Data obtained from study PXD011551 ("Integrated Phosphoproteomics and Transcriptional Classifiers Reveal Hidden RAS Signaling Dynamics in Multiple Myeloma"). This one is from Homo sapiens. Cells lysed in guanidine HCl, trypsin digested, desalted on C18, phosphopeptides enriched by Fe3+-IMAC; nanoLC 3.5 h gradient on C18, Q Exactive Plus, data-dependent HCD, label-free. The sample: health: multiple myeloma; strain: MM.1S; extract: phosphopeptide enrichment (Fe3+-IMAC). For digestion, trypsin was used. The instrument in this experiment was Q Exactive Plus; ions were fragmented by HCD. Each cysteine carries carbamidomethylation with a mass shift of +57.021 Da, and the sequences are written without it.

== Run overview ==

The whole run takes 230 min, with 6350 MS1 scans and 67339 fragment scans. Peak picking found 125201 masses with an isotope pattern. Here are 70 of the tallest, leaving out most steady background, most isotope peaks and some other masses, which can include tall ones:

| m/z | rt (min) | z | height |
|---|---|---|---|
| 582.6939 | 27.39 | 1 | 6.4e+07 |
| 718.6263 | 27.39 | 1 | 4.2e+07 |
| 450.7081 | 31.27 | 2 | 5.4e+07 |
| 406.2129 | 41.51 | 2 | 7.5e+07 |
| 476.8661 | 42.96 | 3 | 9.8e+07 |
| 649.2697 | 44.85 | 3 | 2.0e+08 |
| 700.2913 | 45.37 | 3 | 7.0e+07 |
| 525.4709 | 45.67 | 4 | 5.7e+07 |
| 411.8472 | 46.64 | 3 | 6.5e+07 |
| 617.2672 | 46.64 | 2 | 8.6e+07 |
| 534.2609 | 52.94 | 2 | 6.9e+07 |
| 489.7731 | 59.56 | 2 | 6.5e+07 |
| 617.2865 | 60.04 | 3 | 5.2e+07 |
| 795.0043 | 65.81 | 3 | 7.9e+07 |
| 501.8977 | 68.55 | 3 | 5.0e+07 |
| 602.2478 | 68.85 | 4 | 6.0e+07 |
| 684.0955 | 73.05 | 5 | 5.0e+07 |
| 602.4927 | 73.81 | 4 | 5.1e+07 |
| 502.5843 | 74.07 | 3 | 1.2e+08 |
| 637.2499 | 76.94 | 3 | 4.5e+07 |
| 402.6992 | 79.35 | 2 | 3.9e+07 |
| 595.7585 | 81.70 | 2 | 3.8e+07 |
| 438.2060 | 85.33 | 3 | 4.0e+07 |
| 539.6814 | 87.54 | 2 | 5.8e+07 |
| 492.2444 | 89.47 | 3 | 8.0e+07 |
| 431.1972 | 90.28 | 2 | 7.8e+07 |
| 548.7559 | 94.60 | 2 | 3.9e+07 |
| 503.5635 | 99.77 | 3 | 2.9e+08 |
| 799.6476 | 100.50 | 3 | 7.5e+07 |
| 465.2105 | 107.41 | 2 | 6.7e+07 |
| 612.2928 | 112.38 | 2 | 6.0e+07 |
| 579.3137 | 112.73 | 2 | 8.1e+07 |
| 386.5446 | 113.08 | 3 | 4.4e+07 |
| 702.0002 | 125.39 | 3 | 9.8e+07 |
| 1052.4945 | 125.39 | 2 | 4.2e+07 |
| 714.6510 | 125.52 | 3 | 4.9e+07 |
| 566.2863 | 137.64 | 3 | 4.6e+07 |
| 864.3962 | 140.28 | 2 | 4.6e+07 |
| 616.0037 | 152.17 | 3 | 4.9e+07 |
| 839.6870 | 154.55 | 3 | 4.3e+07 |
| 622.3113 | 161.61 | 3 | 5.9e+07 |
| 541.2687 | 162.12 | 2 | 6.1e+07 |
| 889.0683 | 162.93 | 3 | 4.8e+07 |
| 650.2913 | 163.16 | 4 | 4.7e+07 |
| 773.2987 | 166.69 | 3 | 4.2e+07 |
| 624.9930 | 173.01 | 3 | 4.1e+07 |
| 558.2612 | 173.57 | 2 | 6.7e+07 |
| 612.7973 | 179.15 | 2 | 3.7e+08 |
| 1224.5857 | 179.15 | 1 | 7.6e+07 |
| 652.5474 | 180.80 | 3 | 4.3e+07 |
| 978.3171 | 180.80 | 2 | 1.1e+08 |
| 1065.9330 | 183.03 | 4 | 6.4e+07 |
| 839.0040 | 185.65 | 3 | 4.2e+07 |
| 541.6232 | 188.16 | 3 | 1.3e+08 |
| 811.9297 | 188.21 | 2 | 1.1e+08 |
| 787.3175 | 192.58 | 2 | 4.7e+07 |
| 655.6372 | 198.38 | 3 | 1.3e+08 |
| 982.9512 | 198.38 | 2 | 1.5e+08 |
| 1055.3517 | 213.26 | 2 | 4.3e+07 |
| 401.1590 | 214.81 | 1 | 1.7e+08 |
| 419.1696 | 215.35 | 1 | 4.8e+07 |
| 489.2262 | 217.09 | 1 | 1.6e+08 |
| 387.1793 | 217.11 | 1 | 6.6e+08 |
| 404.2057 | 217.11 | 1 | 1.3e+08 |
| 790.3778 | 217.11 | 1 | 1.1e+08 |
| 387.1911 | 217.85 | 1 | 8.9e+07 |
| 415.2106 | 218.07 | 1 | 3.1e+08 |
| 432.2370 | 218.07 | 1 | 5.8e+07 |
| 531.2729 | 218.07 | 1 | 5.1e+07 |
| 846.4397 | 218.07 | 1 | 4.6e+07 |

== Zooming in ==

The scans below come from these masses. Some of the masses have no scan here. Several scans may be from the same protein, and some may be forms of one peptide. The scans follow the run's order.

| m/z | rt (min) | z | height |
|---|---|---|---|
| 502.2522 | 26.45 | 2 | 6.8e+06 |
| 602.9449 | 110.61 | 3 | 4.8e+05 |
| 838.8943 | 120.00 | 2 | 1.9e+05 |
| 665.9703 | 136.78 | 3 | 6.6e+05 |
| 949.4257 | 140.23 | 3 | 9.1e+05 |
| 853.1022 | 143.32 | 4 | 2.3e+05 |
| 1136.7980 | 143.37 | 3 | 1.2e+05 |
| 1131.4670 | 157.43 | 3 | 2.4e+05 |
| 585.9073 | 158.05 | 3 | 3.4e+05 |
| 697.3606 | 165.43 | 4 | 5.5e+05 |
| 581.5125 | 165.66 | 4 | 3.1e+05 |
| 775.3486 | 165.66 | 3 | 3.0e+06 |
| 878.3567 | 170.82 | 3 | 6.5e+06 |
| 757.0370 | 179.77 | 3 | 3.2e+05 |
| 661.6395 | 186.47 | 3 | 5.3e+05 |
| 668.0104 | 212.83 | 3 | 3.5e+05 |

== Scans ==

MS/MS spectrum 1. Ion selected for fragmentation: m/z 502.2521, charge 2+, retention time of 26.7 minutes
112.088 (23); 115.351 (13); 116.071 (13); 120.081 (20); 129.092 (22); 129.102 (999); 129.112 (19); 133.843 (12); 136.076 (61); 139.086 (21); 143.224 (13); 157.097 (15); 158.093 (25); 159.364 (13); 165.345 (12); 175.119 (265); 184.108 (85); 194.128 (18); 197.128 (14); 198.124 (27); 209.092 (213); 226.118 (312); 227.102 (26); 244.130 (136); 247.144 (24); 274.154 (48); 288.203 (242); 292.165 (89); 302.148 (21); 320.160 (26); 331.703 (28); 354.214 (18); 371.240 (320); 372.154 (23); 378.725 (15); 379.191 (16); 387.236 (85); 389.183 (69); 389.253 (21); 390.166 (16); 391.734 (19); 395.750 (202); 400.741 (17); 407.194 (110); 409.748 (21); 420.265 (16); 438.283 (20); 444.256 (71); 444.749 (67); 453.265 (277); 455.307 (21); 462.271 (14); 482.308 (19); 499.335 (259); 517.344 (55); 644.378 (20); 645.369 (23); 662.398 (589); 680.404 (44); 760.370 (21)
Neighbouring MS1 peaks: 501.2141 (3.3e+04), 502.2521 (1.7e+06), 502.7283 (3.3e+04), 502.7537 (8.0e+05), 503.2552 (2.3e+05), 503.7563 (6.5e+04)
Sequence: DKYKT[Phospho]LR
Assignment confidence: very high, 99%
Competing matches: none
From: Moesin (MSN, P26038) (or a close relative)
Peak annotations: 112.088 R-NH3 immonium, 129.112 R immonium, 136.076 Y immonium, 158.093 y1-NH3, 175.119 y1, 226.118 b2-H2O, 227.102 b2-NH3, 244.130 b2, 288.203 y2, 292.165 internal KY, 331.703 y5-H3PO4++, 371.240 y3-H3PO4, 389.183 b3-H2O, 390.166 b3-NH3, 395.750 y6-H3PO4++, 407.194 b3, 453.265 p-H3PO4++, 499.335 y4-H3PO4, 662.398 y5-H3PO4, 760.370 y5

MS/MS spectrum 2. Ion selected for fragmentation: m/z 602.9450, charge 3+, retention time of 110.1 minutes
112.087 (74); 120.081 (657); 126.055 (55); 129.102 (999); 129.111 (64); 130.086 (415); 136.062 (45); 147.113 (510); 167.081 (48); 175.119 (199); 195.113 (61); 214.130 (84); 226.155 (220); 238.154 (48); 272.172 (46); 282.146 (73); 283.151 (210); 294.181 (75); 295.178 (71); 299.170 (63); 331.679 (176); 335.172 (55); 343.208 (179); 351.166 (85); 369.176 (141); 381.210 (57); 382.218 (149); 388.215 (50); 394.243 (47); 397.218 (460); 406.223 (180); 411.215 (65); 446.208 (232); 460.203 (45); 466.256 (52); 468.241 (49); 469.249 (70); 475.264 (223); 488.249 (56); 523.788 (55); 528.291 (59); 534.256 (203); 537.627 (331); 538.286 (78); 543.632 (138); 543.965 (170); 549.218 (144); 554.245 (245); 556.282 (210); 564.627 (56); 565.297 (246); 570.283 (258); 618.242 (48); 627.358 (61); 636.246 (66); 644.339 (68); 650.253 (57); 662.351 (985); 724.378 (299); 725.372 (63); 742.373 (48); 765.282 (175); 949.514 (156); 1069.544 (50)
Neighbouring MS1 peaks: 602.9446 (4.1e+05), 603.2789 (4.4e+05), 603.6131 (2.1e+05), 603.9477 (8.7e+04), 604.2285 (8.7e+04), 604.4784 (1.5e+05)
Sequence: RGS[Phospho]VSSVS[Phospho]PKPPSSFK
Assignment confidence: high, 90%
Competing matches: none
From: Denticleless protein homolog (DTL, Q9NZJ0)
Peak annotations: 112.087 R-NH3 immonium, 120.081 F immonium, 129.102 y1-H2O, 129.111 a1, 130.086 y1-NH3, 147.113 y1, 195.113 internal PP, 214.130 b2, 226.155 internal PK, 282.146 internal PPS, 283.151 y5++, 294.181 y2, 331.679 y6++, 369.176 internal PPSS, 381.210 y3, 382.218 b4-H3PO4, 460.203 b9-H3PO4++, 468.241 y4, 469.249 b5-H3PO4, 549.218 b5-H2O, 556.282 b6-H3PO4, 565.297 y5, 570.283 p-H3PO4+++, 636.246 b6-H2O, 644.339 y6-H2O, 662.351 y6

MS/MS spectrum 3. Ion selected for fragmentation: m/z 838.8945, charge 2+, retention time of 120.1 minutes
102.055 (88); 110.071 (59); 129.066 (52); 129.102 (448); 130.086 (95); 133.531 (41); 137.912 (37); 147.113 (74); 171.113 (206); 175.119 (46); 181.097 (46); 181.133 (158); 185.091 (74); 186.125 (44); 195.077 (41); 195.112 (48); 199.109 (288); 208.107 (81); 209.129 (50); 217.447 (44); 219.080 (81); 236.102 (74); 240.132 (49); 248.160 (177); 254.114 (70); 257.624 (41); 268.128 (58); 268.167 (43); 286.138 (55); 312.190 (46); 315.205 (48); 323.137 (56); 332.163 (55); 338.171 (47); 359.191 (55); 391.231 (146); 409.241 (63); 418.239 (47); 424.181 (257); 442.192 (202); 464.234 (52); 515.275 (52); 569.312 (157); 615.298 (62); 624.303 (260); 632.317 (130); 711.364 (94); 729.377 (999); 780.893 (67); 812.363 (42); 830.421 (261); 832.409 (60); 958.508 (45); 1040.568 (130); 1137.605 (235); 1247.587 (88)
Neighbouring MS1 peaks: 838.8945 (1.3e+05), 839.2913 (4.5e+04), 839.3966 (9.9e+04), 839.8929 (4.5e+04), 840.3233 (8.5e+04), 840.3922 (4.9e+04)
Sequence: TPSSS[Phospho]PPITPPASETK
Assignment confidence: moderate, 65%
Competing matches: TPSS[Phospho]SPPITPPASETK, very low, 25%; TPS[Phospho]SSPPITPPASETK, very low, 5%
The peaks do not settle the modification site.
From: Denticleless protein homolog (DTL, Q9NZJ0)
Peak annotations, assuming the first: 102.055 E immonium, 129.102 y1-H2O, 130.086 y1-NH3, 147.113 y1, 171.113 a2, 181.097 b2-H2O, 185.091 internal PS, 195.112 internal PP, 199.109 b2, 248.160 y2, 268.128 b3-H2O, 286.138 b3, 312.190 internal PIT, 359.191 y3-H2O, 409.241 internal PPIT, 442.192 b5-H3PO4, 464.234 y4, 569.312 y11++, 615.298 y6-NH3, 632.317 y6, 711.364 y7-H2O, 729.377 y7, 830.421 y8, 1040.568 y10, 1137.605 y11

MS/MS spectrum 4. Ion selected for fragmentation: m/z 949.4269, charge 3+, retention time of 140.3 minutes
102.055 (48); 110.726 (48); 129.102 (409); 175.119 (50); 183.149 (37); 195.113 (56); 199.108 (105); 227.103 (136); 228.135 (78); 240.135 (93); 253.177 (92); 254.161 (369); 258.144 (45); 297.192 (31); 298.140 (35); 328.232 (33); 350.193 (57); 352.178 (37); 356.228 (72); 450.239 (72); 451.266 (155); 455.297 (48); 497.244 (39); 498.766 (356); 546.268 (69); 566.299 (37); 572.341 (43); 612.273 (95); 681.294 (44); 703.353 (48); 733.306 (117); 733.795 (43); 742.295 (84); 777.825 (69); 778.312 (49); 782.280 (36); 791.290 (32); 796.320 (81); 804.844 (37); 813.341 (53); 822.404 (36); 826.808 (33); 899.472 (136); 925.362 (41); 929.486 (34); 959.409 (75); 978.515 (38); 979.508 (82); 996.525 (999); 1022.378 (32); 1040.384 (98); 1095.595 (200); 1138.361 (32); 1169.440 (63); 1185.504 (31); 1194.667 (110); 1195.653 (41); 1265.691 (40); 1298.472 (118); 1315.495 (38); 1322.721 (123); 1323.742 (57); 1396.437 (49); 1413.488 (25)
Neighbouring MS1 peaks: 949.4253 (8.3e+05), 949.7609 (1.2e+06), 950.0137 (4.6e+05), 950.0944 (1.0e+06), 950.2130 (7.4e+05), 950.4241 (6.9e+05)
Sequence: RPNEDS[Phospho]DEDEEKGAVVPPVHDIYR
Assignment confidence: very high, 99%
Competing matches: none
From: Cleavage stimulation factor subunit 3 (CSTF3, Q12996)
Peak annotations: 102.055 E immonium, 175.119 y1, 195.113 internal PP, 228.135 internal GAV, 240.135 internal EK-H2O, 254.161 b2, 258.144 internal EK, 350.193 b3-H2O, 352.178 y5++, 356.228 internal KGAV, 450.239 y7++, 451.266 y3, 497.244 b4, 498.766 y8++, 546.268 internal PPVHD, 566.299 y4, 612.273 b5, 681.294 b6-H3PO4, 703.353 y5, 742.295 b13-H3PO4++, 777.825 b14-H3PO4++, 782.280 b13-H2O++, 791.290 b13++, 796.320 b7-H3PO4, 826.808 b14++, 899.472 y7, 925.362 b8-H3PO4, 978.515 y8-H2O, 979.508 y8-NH3, 996.525 y8, 1040.384 b9-H3PO4, 1095.595 y9, 1138.361 b9, 1169.440 b10-H3PO4, 1194.667 y10, 1265.691 y11, 1298.472 b11-H3PO4, 1322.721 y12, 1396.437 b11

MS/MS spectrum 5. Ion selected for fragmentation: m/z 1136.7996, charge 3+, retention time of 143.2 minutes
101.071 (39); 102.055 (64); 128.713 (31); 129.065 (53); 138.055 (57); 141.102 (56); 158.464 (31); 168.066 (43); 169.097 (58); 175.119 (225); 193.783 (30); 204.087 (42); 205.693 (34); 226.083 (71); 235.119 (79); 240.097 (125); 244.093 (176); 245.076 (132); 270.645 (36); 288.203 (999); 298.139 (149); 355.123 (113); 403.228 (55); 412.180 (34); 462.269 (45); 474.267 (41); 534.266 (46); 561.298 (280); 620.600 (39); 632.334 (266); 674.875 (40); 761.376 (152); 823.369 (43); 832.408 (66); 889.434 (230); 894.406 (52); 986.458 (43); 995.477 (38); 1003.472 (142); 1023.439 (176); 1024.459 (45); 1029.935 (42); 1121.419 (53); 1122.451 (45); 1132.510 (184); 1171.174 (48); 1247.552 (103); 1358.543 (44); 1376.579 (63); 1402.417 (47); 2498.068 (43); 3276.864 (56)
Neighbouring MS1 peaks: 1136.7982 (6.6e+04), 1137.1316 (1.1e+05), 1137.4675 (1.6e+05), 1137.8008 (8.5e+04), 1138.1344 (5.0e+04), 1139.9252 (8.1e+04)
Sequence: TAM[Oxidation]ST[Phospho]PHVAEPAENEQDEQDENGAEASADLR
Assignment confidence: low, 60%
Competing matches: TAM[Oxidation]S[Phospho]TPHVAEPAENEQDEQDENGAEASADLR, very low, 30%; T[Phospho]AM[Oxidation]STPHVAEPAENEQDEQDENGAEASADLR, very low, 10%
The peaks do not settle the modification site.
From: Moesin (MSN, P26038)
Peak annotations, assuming the first: 101.071 Q immonium, 102.055 E immonium, 129.065 internal GA, 141.102 internal PA-CO, 169.097 internal PA, 175.119 y1, 226.083 internal EN-H2O, 235.119 internal PH, 244.093 internal EN, 245.076 internal DE, 288.203 y2, 298.139 internal AEP, 403.228 y3, 412.180 internal PAEN, 474.267 y4, 534.266 internal PHVAE, 561.298 y5, 632.334 y6, 761.376 y7, 823.369 b8-H3PO4, 832.408 y8, 889.434 y9, 894.406 b9-H3PO4, 986.458 y10-NH3, 1003.472 y10, 1023.439 b10-H3PO4, 1121.419 b10, 1132.510 y11, 1247.552 y12

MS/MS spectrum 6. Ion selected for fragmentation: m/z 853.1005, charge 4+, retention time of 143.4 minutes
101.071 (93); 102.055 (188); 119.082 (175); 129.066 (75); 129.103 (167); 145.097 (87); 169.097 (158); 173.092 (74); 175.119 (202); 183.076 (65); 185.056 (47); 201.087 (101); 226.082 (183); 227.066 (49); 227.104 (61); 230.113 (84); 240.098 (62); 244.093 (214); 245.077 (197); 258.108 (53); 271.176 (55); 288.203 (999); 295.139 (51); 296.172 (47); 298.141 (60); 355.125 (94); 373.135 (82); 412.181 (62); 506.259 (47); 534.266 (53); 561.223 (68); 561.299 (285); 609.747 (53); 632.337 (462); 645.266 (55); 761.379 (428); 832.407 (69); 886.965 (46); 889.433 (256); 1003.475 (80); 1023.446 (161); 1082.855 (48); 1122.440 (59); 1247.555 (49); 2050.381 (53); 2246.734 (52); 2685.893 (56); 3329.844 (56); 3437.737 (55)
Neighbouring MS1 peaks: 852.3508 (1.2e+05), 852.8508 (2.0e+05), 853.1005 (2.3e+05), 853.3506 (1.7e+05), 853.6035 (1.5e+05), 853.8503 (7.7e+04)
Sequence: TAM[Oxidation]ST[Phospho]PHVAEPAENEQDEQDENGAEASADLR selected as M+1
Assignment confidence: low, 55%
Competing matches: TAM[Oxidation]S[Phospho]TPHVAEPAENEQDEQDENGAEASADLR selected as M+1, very low, 30%
The peaks do not settle the modification site.
From: Moesin (MSN, P26038)
Peak annotations, assuming the first: 101.071 Q immonium, 102.055 E immonium, 129.066 internal GA, 145.097 a2, 169.097 internal PA, 173.092 b2, 175.119 y1, 183.076 internal AE-H2O, 201.087 internal AE, 226.082 internal EN-H2O, 227.066 internal DE-H2O, 227.104 internal EP, 230.113 internal ASA, 240.098 internal EQ-H2O, 244.093 internal EN, 245.077 internal DE, 258.108 internal EQ, 271.176 y2-NH3, 288.203 y2, 298.141 internal AEP, 355.125 internal ENE-H2O, 373.135 internal ENE, 412.181 internal PAEN, 534.266 internal PHVAE, 561.223 b10++, 561.299 y5, 609.747 b11++, 632.337 y6, 645.266 b12++, 761.379 y7, 832.407 y8, 889.433 y9, 1003.475 y10, 1023.446 b10-H3PO4, 1247.555 y12

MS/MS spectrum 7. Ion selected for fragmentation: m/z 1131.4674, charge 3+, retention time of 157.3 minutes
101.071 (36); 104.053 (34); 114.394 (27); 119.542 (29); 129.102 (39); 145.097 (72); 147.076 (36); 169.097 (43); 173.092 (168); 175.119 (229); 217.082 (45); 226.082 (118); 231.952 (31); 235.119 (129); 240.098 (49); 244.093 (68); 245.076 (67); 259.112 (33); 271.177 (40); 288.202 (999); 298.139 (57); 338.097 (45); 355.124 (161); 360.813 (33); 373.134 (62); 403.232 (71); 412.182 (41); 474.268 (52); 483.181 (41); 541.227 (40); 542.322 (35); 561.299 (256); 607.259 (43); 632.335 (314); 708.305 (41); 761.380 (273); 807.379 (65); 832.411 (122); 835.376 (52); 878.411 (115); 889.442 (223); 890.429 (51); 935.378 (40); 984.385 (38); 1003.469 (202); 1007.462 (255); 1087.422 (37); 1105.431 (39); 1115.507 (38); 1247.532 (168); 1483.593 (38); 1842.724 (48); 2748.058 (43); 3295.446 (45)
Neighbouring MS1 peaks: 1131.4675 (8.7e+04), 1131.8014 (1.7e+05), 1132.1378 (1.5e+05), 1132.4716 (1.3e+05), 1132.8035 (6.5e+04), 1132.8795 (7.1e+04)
Sequence: TAMST[Phospho]PHVAEPAENEQDEQDENGAEASADLR
Assignment confidence: moderate, 65%
Competing matches: TAMS[Phospho]TPHVAEPAENEQDEQDENGAEASADLR, very low, 35%
The peaks do not settle the modification site.
From: Moesin (MSN, P26038)
Peak annotations, assuming the first: 101.071 Q immonium, 104.053 M immonium, 145.097 a2, 169.097 internal PA, 173.092 b2, 175.119 y1, 217.082 internal DE-CO, 226.082 internal EN-H2O, 235.119 internal PH, 244.093 internal EN, 245.076 internal DE, 271.177 y2-NH3, 288.202 y2, 298.139 internal AEP, 355.124 internal ENE-H2O, 373.134 internal ENE, 403.232 y3, 412.182 internal PAEN, 474.268 y4, 541.227 internal PAENE, 561.299 y5, 632.335 y6, 708.305 b7-H3PO4, 761.380 y7, 807.379 b8-H3PO4, 832.411 y8, 878.411 b9-H3PO4, 889.442 y9, 1003.469 y10, 1007.462 b10-H3PO4, 1087.422 b10-H2O, 1105.431 b10, 1115.507 y11-NH3, 1247.532 y12

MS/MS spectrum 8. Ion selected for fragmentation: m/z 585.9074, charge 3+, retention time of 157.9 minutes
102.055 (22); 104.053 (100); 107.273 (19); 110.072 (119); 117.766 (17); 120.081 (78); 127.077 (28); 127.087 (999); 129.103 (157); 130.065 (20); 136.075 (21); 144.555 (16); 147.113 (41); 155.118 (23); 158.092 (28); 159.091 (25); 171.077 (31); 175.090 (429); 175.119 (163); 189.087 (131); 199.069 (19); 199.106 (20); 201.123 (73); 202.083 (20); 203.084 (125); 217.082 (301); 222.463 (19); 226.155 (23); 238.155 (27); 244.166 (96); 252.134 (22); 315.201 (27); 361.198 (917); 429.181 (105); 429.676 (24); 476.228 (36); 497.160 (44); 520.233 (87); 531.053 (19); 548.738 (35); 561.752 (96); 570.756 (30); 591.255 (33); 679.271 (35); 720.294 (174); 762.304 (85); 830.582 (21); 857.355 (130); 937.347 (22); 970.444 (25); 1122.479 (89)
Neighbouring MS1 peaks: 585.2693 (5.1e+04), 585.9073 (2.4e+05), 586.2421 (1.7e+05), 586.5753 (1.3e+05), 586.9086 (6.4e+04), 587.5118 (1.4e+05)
Sequence: AMSEVTS[Phospho]LHEDDWR
Assignment confidence: high, 95%
Competing matches: AMSEVT[Phospho]SLHEDDWR, very low, 5%
The peaks do not settle the modification site.
From: Lipolysis-stimulated lipoprotein receptor (LSR, Q86X29)
Peak annotations, assuming the first: 102.055 E immonium, 104.053 M immonium, 110.072 H immonium, 158.092 y1-NH3, 159.091 W immonium, 175.090 a2, 175.119 y1, 189.087 internal SE-CO, 199.069 internal SE-H2O, 201.123 internal VT, 203.084 b2, 217.082 internal SE, 361.198 y2, 429.181 y6++, 476.228 y3, 497.160 internal HEDD, 520.233 y8-H3PO4++, 570.756 y9-H3PO4++, 591.255 y4, 720.294 y5, 857.355 y6, 970.444 y7

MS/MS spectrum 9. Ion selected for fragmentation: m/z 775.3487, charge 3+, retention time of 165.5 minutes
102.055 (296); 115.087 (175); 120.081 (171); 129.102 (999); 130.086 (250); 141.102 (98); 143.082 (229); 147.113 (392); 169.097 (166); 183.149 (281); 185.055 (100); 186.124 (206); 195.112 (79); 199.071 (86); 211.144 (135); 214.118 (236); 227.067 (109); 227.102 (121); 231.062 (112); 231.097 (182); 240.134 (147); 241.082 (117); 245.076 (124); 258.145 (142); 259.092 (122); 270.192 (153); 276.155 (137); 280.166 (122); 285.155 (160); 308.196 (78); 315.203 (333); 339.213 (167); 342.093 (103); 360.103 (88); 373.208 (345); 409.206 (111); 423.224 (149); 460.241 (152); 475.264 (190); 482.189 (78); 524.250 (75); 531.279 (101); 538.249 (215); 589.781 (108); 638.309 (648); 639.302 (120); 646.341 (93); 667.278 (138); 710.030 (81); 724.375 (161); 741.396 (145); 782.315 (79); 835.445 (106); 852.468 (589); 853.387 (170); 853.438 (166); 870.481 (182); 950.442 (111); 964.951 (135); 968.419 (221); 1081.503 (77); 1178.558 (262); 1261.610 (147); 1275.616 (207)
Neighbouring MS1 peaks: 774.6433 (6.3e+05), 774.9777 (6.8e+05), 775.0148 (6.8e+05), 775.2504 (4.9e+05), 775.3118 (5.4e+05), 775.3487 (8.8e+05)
Sequence: RLS[Phospho]S[Phospho]ASTGKPPLSVEDDFEK selected as M+1
Assignment confidence: very low, 30%
Competing matches: RLS[Phospho]SAS[Phospho]TGKPPLSVEDDFEK selected as M+1, very low, 30%; RLS[Phospho]SAST[Phospho]GKPPLSVEDDFEK selected as M+1, very low, 20%; RLSS[Phospho]AS[Phospho]TGKPPLSVEDDFEK selected as M+1, very low, 10%
The peaks do not settle the modification site.
From: Zinc finger CCCH domain-containing protein 11A (ZC3H11A, O75152) (or a close relative)
Peak annotations, assuming the first: 102.055 E immonium, 120.081 F immonium, 129.102 y1-H2O, 130.086 y1-NH3, 147.113 y1, 258.145 y2-H2O, 270.192 b2, 276.155 y2, 308.196 internal PPL, 339.213 b3-H3PO4, 342.093 internal EDD-H2O, 360.103 internal EDD, 423.224 y3, 524.250 b10-H3PO4++, 538.249 y4, 589.781 y10++, 638.309 y11++, 782.315 y6, 950.442 b9-H3PO4, 968.419 y8, 1081.503 y9, 1178.558 y10, 1275.616 y11

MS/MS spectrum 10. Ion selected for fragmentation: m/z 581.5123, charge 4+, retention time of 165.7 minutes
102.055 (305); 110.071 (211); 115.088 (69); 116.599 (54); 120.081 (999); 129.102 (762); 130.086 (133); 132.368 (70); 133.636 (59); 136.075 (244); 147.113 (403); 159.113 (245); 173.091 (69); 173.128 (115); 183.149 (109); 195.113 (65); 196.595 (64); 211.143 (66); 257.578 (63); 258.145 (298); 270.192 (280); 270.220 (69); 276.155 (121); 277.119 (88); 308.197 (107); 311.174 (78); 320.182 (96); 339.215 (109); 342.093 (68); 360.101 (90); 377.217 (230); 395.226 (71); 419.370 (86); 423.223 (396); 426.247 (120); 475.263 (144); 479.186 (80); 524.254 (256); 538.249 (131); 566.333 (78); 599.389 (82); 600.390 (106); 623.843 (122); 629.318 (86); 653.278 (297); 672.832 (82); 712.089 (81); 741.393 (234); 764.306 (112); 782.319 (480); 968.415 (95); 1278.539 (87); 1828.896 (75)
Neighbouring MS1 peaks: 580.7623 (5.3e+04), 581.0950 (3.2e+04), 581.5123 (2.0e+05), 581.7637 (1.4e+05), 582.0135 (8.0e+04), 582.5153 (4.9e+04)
Sequence: RLS[Phospho]SAS[Phospho]TGKPPLSVEDDFEK
Assignment confidence: low, 45%
Competing matches: RLS[Phospho]SAST[Phospho]GKPPLSVEDDFEK, very low, 20%; RLSS[Phospho]AS[Phospho]TGKPPLSVEDDFEK, very low, 20%; RLSS[Phospho]AST[Phospho]GKPPLSVEDDFEK, very low, 10%
The peaks do not settle the modification site.
From: Zinc finger CCCH domain-containing protein 11A (ZC3H11A, O75152) (or a close relative)
Peak annotations, assuming the first: 102.055 E immonium, 120.081 F immonium, 129.102 y1-H2O, 130.086 y1-NH3, 147.113 y1, 183.149 internal PL-CO, 195.113 internal PP, 211.143 internal PL, 258.145 y2-H2O, 270.192 b2, 276.155 y2, 277.119 internal FE, 308.197 internal PPL, 339.215 b3-H3PO4, 342.093 internal EDD-H2O, 360.101 internal EDD, 395.226 internal PPLS, 423.223 y3, 426.247 b4-H3PO4, 524.254 b10-H3PO4++, 538.249 y4, 629.318 b12-H3PO4++, 653.278 y5, 672.832 b13-H3PO4++, 764.306 y6-H2O, 782.319 y6, 968.415 y8

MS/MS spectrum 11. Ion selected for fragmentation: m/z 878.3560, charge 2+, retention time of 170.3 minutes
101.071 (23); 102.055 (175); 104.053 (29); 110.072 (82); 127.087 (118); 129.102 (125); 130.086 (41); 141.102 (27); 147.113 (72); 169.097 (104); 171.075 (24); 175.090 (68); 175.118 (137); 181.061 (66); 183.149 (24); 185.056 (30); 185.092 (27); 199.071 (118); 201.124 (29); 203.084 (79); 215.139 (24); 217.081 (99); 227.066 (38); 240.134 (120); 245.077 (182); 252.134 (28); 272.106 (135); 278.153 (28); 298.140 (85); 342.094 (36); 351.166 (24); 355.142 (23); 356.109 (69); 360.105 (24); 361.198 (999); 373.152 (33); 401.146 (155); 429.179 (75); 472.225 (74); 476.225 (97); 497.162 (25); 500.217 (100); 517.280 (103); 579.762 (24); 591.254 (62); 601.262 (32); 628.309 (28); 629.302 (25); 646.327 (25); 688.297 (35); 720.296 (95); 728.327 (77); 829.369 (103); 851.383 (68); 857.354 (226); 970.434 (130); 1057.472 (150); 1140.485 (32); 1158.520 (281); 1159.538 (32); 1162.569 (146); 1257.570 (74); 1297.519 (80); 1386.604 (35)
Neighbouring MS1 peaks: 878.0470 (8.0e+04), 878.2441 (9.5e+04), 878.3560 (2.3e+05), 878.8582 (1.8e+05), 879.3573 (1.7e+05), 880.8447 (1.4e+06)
The same neutral mass as scan 8, in a different charge state, but 12 min later. A modification may sit on another residue here, which would move the fragments between the two sites. The peaks in common include scan 8's b2, y1, y2, y3, y4, y5, y6 and y7.
Sequence: AMS[Phospho]EVTSLHEDDWR
Assignment confidence: very high, 99%
Competing matches: none
From: Lipolysis-stimulated lipoprotein receptor (LSR, Q86X29)
Peak annotations: 102.055 E immonium, 104.053 M immonium, 110.072 H immonium, 175.090 a2, 175.118 y1, 201.124 internal VT, 203.084 b2, 217.081 internal ED-CO, 227.066 internal ED-H2O, 245.077 internal ED, 272.106 b3-H3PO4, 342.094 a3, 360.105 internal EDD, 361.198 y2, 401.146 b4-H3PO4, 476.225 y3, 497.162 internal S[Phospho]EVT, 500.217 b5-H3PO4, 579.762 y9++, 591.254 y4, 601.262 b6-H3PO4, 629.302 y10++, 688.297 b7-H3PO4, 720.296 y5, 728.327 y12-H3PO4++, 829.369 p-H3PO4++, 857.354 y6, 970.434 y7, 1057.472 y8, 1158.520 y9, 1257.570 y10, 1297.519 b12-H3PO4

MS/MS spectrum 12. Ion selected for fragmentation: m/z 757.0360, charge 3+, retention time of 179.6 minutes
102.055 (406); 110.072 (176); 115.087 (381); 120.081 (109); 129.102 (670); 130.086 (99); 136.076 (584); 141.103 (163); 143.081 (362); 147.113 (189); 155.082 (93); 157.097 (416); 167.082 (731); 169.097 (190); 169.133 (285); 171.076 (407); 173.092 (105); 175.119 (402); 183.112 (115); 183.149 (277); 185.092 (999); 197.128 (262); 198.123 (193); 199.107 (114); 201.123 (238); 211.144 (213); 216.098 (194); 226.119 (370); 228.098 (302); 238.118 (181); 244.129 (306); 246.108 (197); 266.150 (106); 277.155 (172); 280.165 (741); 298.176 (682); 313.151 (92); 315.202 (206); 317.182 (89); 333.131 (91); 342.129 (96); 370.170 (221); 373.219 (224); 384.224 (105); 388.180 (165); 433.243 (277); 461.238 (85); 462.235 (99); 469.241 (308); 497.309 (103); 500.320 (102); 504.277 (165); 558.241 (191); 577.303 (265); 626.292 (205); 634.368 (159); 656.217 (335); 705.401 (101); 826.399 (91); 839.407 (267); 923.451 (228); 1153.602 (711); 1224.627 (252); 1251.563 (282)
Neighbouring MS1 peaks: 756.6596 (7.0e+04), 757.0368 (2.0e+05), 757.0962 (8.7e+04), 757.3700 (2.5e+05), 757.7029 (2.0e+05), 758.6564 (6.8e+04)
Sequence: AATSGVPSIYAPSTYAHLS[Phospho]PAK
Assignment confidence: very high, 99%
Competing matches: none
From: Lipolysis-stimulated lipoprotein receptor (LSR, Q86X29)
Peak annotations: 110.072 H immonium, 115.087 a2, 129.102 y1-H2O, 130.086 y1-NH3, 136.076 Y immonium, 143.081 b2, 147.113 y1, 201.123 y2-NH3, 226.119 b3-H2O, 228.098 internal TSG-H2O, 244.129 b3, 246.108 internal TSG, 298.176 y3-NH3, 313.151 b4-H2O, 315.202 y3, 370.170 b5-H2O, 384.224 y4-H3PO4, 388.180 b5, 461.238 internal PSIY, 469.241 b6-H2O, 497.309 y5-H3PO4, 577.303 y11-H3PO4++, 626.292 y11++, 634.368 y6-H3PO4, 705.401 y7-H3PO4, 1153.602 y11-H3PO4, 1224.627 y12-H3PO4

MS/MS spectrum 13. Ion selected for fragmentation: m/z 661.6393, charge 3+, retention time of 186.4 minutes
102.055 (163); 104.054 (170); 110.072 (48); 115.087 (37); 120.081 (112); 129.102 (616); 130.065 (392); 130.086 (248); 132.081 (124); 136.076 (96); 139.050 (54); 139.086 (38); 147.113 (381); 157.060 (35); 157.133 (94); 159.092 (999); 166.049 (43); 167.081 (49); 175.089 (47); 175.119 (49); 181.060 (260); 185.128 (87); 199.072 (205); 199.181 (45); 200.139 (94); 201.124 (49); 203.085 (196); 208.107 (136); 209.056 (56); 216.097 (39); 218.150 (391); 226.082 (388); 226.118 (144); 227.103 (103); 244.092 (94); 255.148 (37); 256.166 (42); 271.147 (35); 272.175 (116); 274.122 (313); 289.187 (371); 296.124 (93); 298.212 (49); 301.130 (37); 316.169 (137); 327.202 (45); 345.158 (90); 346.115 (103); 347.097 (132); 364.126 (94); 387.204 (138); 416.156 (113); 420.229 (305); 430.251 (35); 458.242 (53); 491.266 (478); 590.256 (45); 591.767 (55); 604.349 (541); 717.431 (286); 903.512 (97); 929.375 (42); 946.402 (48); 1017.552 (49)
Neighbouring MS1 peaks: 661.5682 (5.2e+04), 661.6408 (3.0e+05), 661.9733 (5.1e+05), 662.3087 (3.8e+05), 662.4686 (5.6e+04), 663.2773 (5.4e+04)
Sequence: ENSS[Phospho]PENKNWLLAMAAK
Assignment confidence: moderate, 80%
Competing matches: ENS[Phospho]SPENKNWLLAMAAK, very low, 20%
The peaks do not settle the modification site.
From: Denticleless protein homolog (DTL, Q9NZJ0)
Peak annotations, assuming the first: 102.055 a1, 104.054 M immonium, 129.102 y1-H2O, 130.086 y1-NH3, 147.113 y1, 157.133 internal LA-CO, 159.092 W immonium, 175.089 internal AM-CO, 185.128 internal LA, 200.139 y2-H2O, 201.124 y2-NH3, 203.085 internal AM, 216.097 a2, 218.150 y2, 226.082 b2-H2O, 227.103 internal PE, 244.092 b2, 274.122 internal AMA, 289.187 y3, 298.212 internal LLA, 301.130 internal NW, 316.169 internal LAM, 345.158 internal AMAA, 387.204 internal LAMA, 420.229 y4, 491.266 y5, 604.349 y6, 717.431 y7, 903.512 y8, 1017.552 y9

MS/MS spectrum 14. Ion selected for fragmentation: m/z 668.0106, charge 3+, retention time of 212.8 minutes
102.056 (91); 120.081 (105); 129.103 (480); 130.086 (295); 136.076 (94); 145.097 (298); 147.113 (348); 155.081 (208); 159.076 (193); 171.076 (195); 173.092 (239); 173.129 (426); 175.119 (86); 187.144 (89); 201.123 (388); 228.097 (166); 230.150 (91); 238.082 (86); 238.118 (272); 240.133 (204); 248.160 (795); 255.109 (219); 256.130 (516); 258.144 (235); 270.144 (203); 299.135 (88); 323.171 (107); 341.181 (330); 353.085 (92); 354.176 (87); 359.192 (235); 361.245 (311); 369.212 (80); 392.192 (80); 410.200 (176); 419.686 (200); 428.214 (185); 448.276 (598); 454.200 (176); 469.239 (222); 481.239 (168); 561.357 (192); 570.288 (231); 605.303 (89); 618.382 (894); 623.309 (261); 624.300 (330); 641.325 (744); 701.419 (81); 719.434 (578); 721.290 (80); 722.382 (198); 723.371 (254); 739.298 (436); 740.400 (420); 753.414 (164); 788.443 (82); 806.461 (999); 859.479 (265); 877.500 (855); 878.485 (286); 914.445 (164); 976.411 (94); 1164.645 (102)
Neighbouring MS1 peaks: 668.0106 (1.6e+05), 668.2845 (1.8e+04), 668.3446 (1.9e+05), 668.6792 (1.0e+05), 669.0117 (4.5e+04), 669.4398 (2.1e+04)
Sequence: ATTLS[Phospho]NAVSSLASTGLSLTK
Assignment confidence: low, 55%
Competing matches: ATT[Phospho]LSNAVSSLASTGLSLTK, very low, 35%; AT[Phospho]TLSNAVSSLASTGLSLTK, very low, 5%
The peaks do not settle the modification site.
From: Phosphatidylinositol-binding clathrin assembly protein (PICALM, Q13492)
Peak annotations, assuming the first: 129.103 y1-H2O, 130.086 y1-NH3, 145.097 a2, 147.113 y1, 155.081 b2-H2O, 159.076 internal AS, 173.092 b2, 173.129 internal SL-CO, 201.123 internal SL, 230.150 y2-H2O, 240.133 internal AVS-H2O, 248.160 y2, 256.130 b3-H2O, 258.144 internal AVS, 353.085 internal S[Phospho]NA, 359.192 internal SSLA, 361.245 y3, 369.212 b4-H2O, 448.276 y4, 561.357 y5, 570.288 b6-H3PO4, 618.382 y6, 641.325 b7-H3PO4, 701.419 y7-H2O, 719.434 y7, 721.290 b7-H2O, 739.298 b7, 788.443 y8-H2O, 806.461 y8, 877.500 y9, 1164.645 y12

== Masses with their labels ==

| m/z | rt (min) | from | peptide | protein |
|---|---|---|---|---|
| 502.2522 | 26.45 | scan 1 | DKYKT[Phospho]LR | MSN (or a close relative) |
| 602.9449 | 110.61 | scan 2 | RGS[Phospho]VSSVS[Phospho]PKPPSSFK | DTL |
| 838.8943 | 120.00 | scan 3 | TPSSS[Phospho]PPITPPASETK (site uncertain) | DTL |
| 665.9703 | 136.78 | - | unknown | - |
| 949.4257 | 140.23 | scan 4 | RPNEDS[Phospho]DEDEEKGAVVPPVHDIYR | CSTF3 |
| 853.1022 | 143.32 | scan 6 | TAM[Oxidation]ST[Phospho]PHVAEPAENEQDEQDENGAEASADLR selected as M+1 (site uncertain) | MSN |
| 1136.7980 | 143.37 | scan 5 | TAM[Oxidation]ST[Phospho]PHVAEPAENEQDEQDENGAEASADLR (site uncertain) | MSN |
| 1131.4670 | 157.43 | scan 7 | TAMST[Phospho]PHVAEPAENEQDEQDENGAEASADLR (site uncertain) | MSN |
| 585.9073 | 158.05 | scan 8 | AMSEVTS[Phospho]LHEDDWR (site uncertain) | LSR |
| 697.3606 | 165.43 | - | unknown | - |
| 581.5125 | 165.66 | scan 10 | RLS[Phospho]SAS[Phospho]TGKPPLSVEDDFEK (site uncertain) | ZC3H11A (or a close relative) |
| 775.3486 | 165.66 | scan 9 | RLS[Phospho]S[Phospho]ASTGKPPLSVEDDFEK selected as M+1 (site uncertain) | ZC3H11A (or a close relative) |
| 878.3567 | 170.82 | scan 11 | AMS[Phospho]EVTSLHEDDWR | LSR |
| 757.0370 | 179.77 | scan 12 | AATSGVPSIYAPSTYAHLS[Phospho]PAK | LSR |
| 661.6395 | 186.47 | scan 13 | ENSS[Phospho]PENKNWLLAMAAK (site uncertain) | DTL |
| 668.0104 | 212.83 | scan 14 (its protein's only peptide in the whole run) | ATTLS[Phospho]NAVSSLASTGLSLTK (site uncertain) | PICALM (rests on one peptide) |

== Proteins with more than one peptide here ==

- Scans 1, 5, 6 and 7: 2 peptides of Moesin (MSN, P26038). These scans cover residues 465-495 and 554-560 of its 577 residues. 1 of the peptides could also come from a close relative.
- Scans 2, 3 and 13: 3 peptides of Denticleless protein homolog (DTL, Q9NZJ0). These scans cover residues 483-498, 508-523 and 653-669 of its 730 residues.
- Scans 8, 11 and 12: 2 peptides of Lipolysis-stimulated lipoprotein receptor (LSR, Q86X29). These scans cover residues 314-335 and 430-443 of its 649 residues.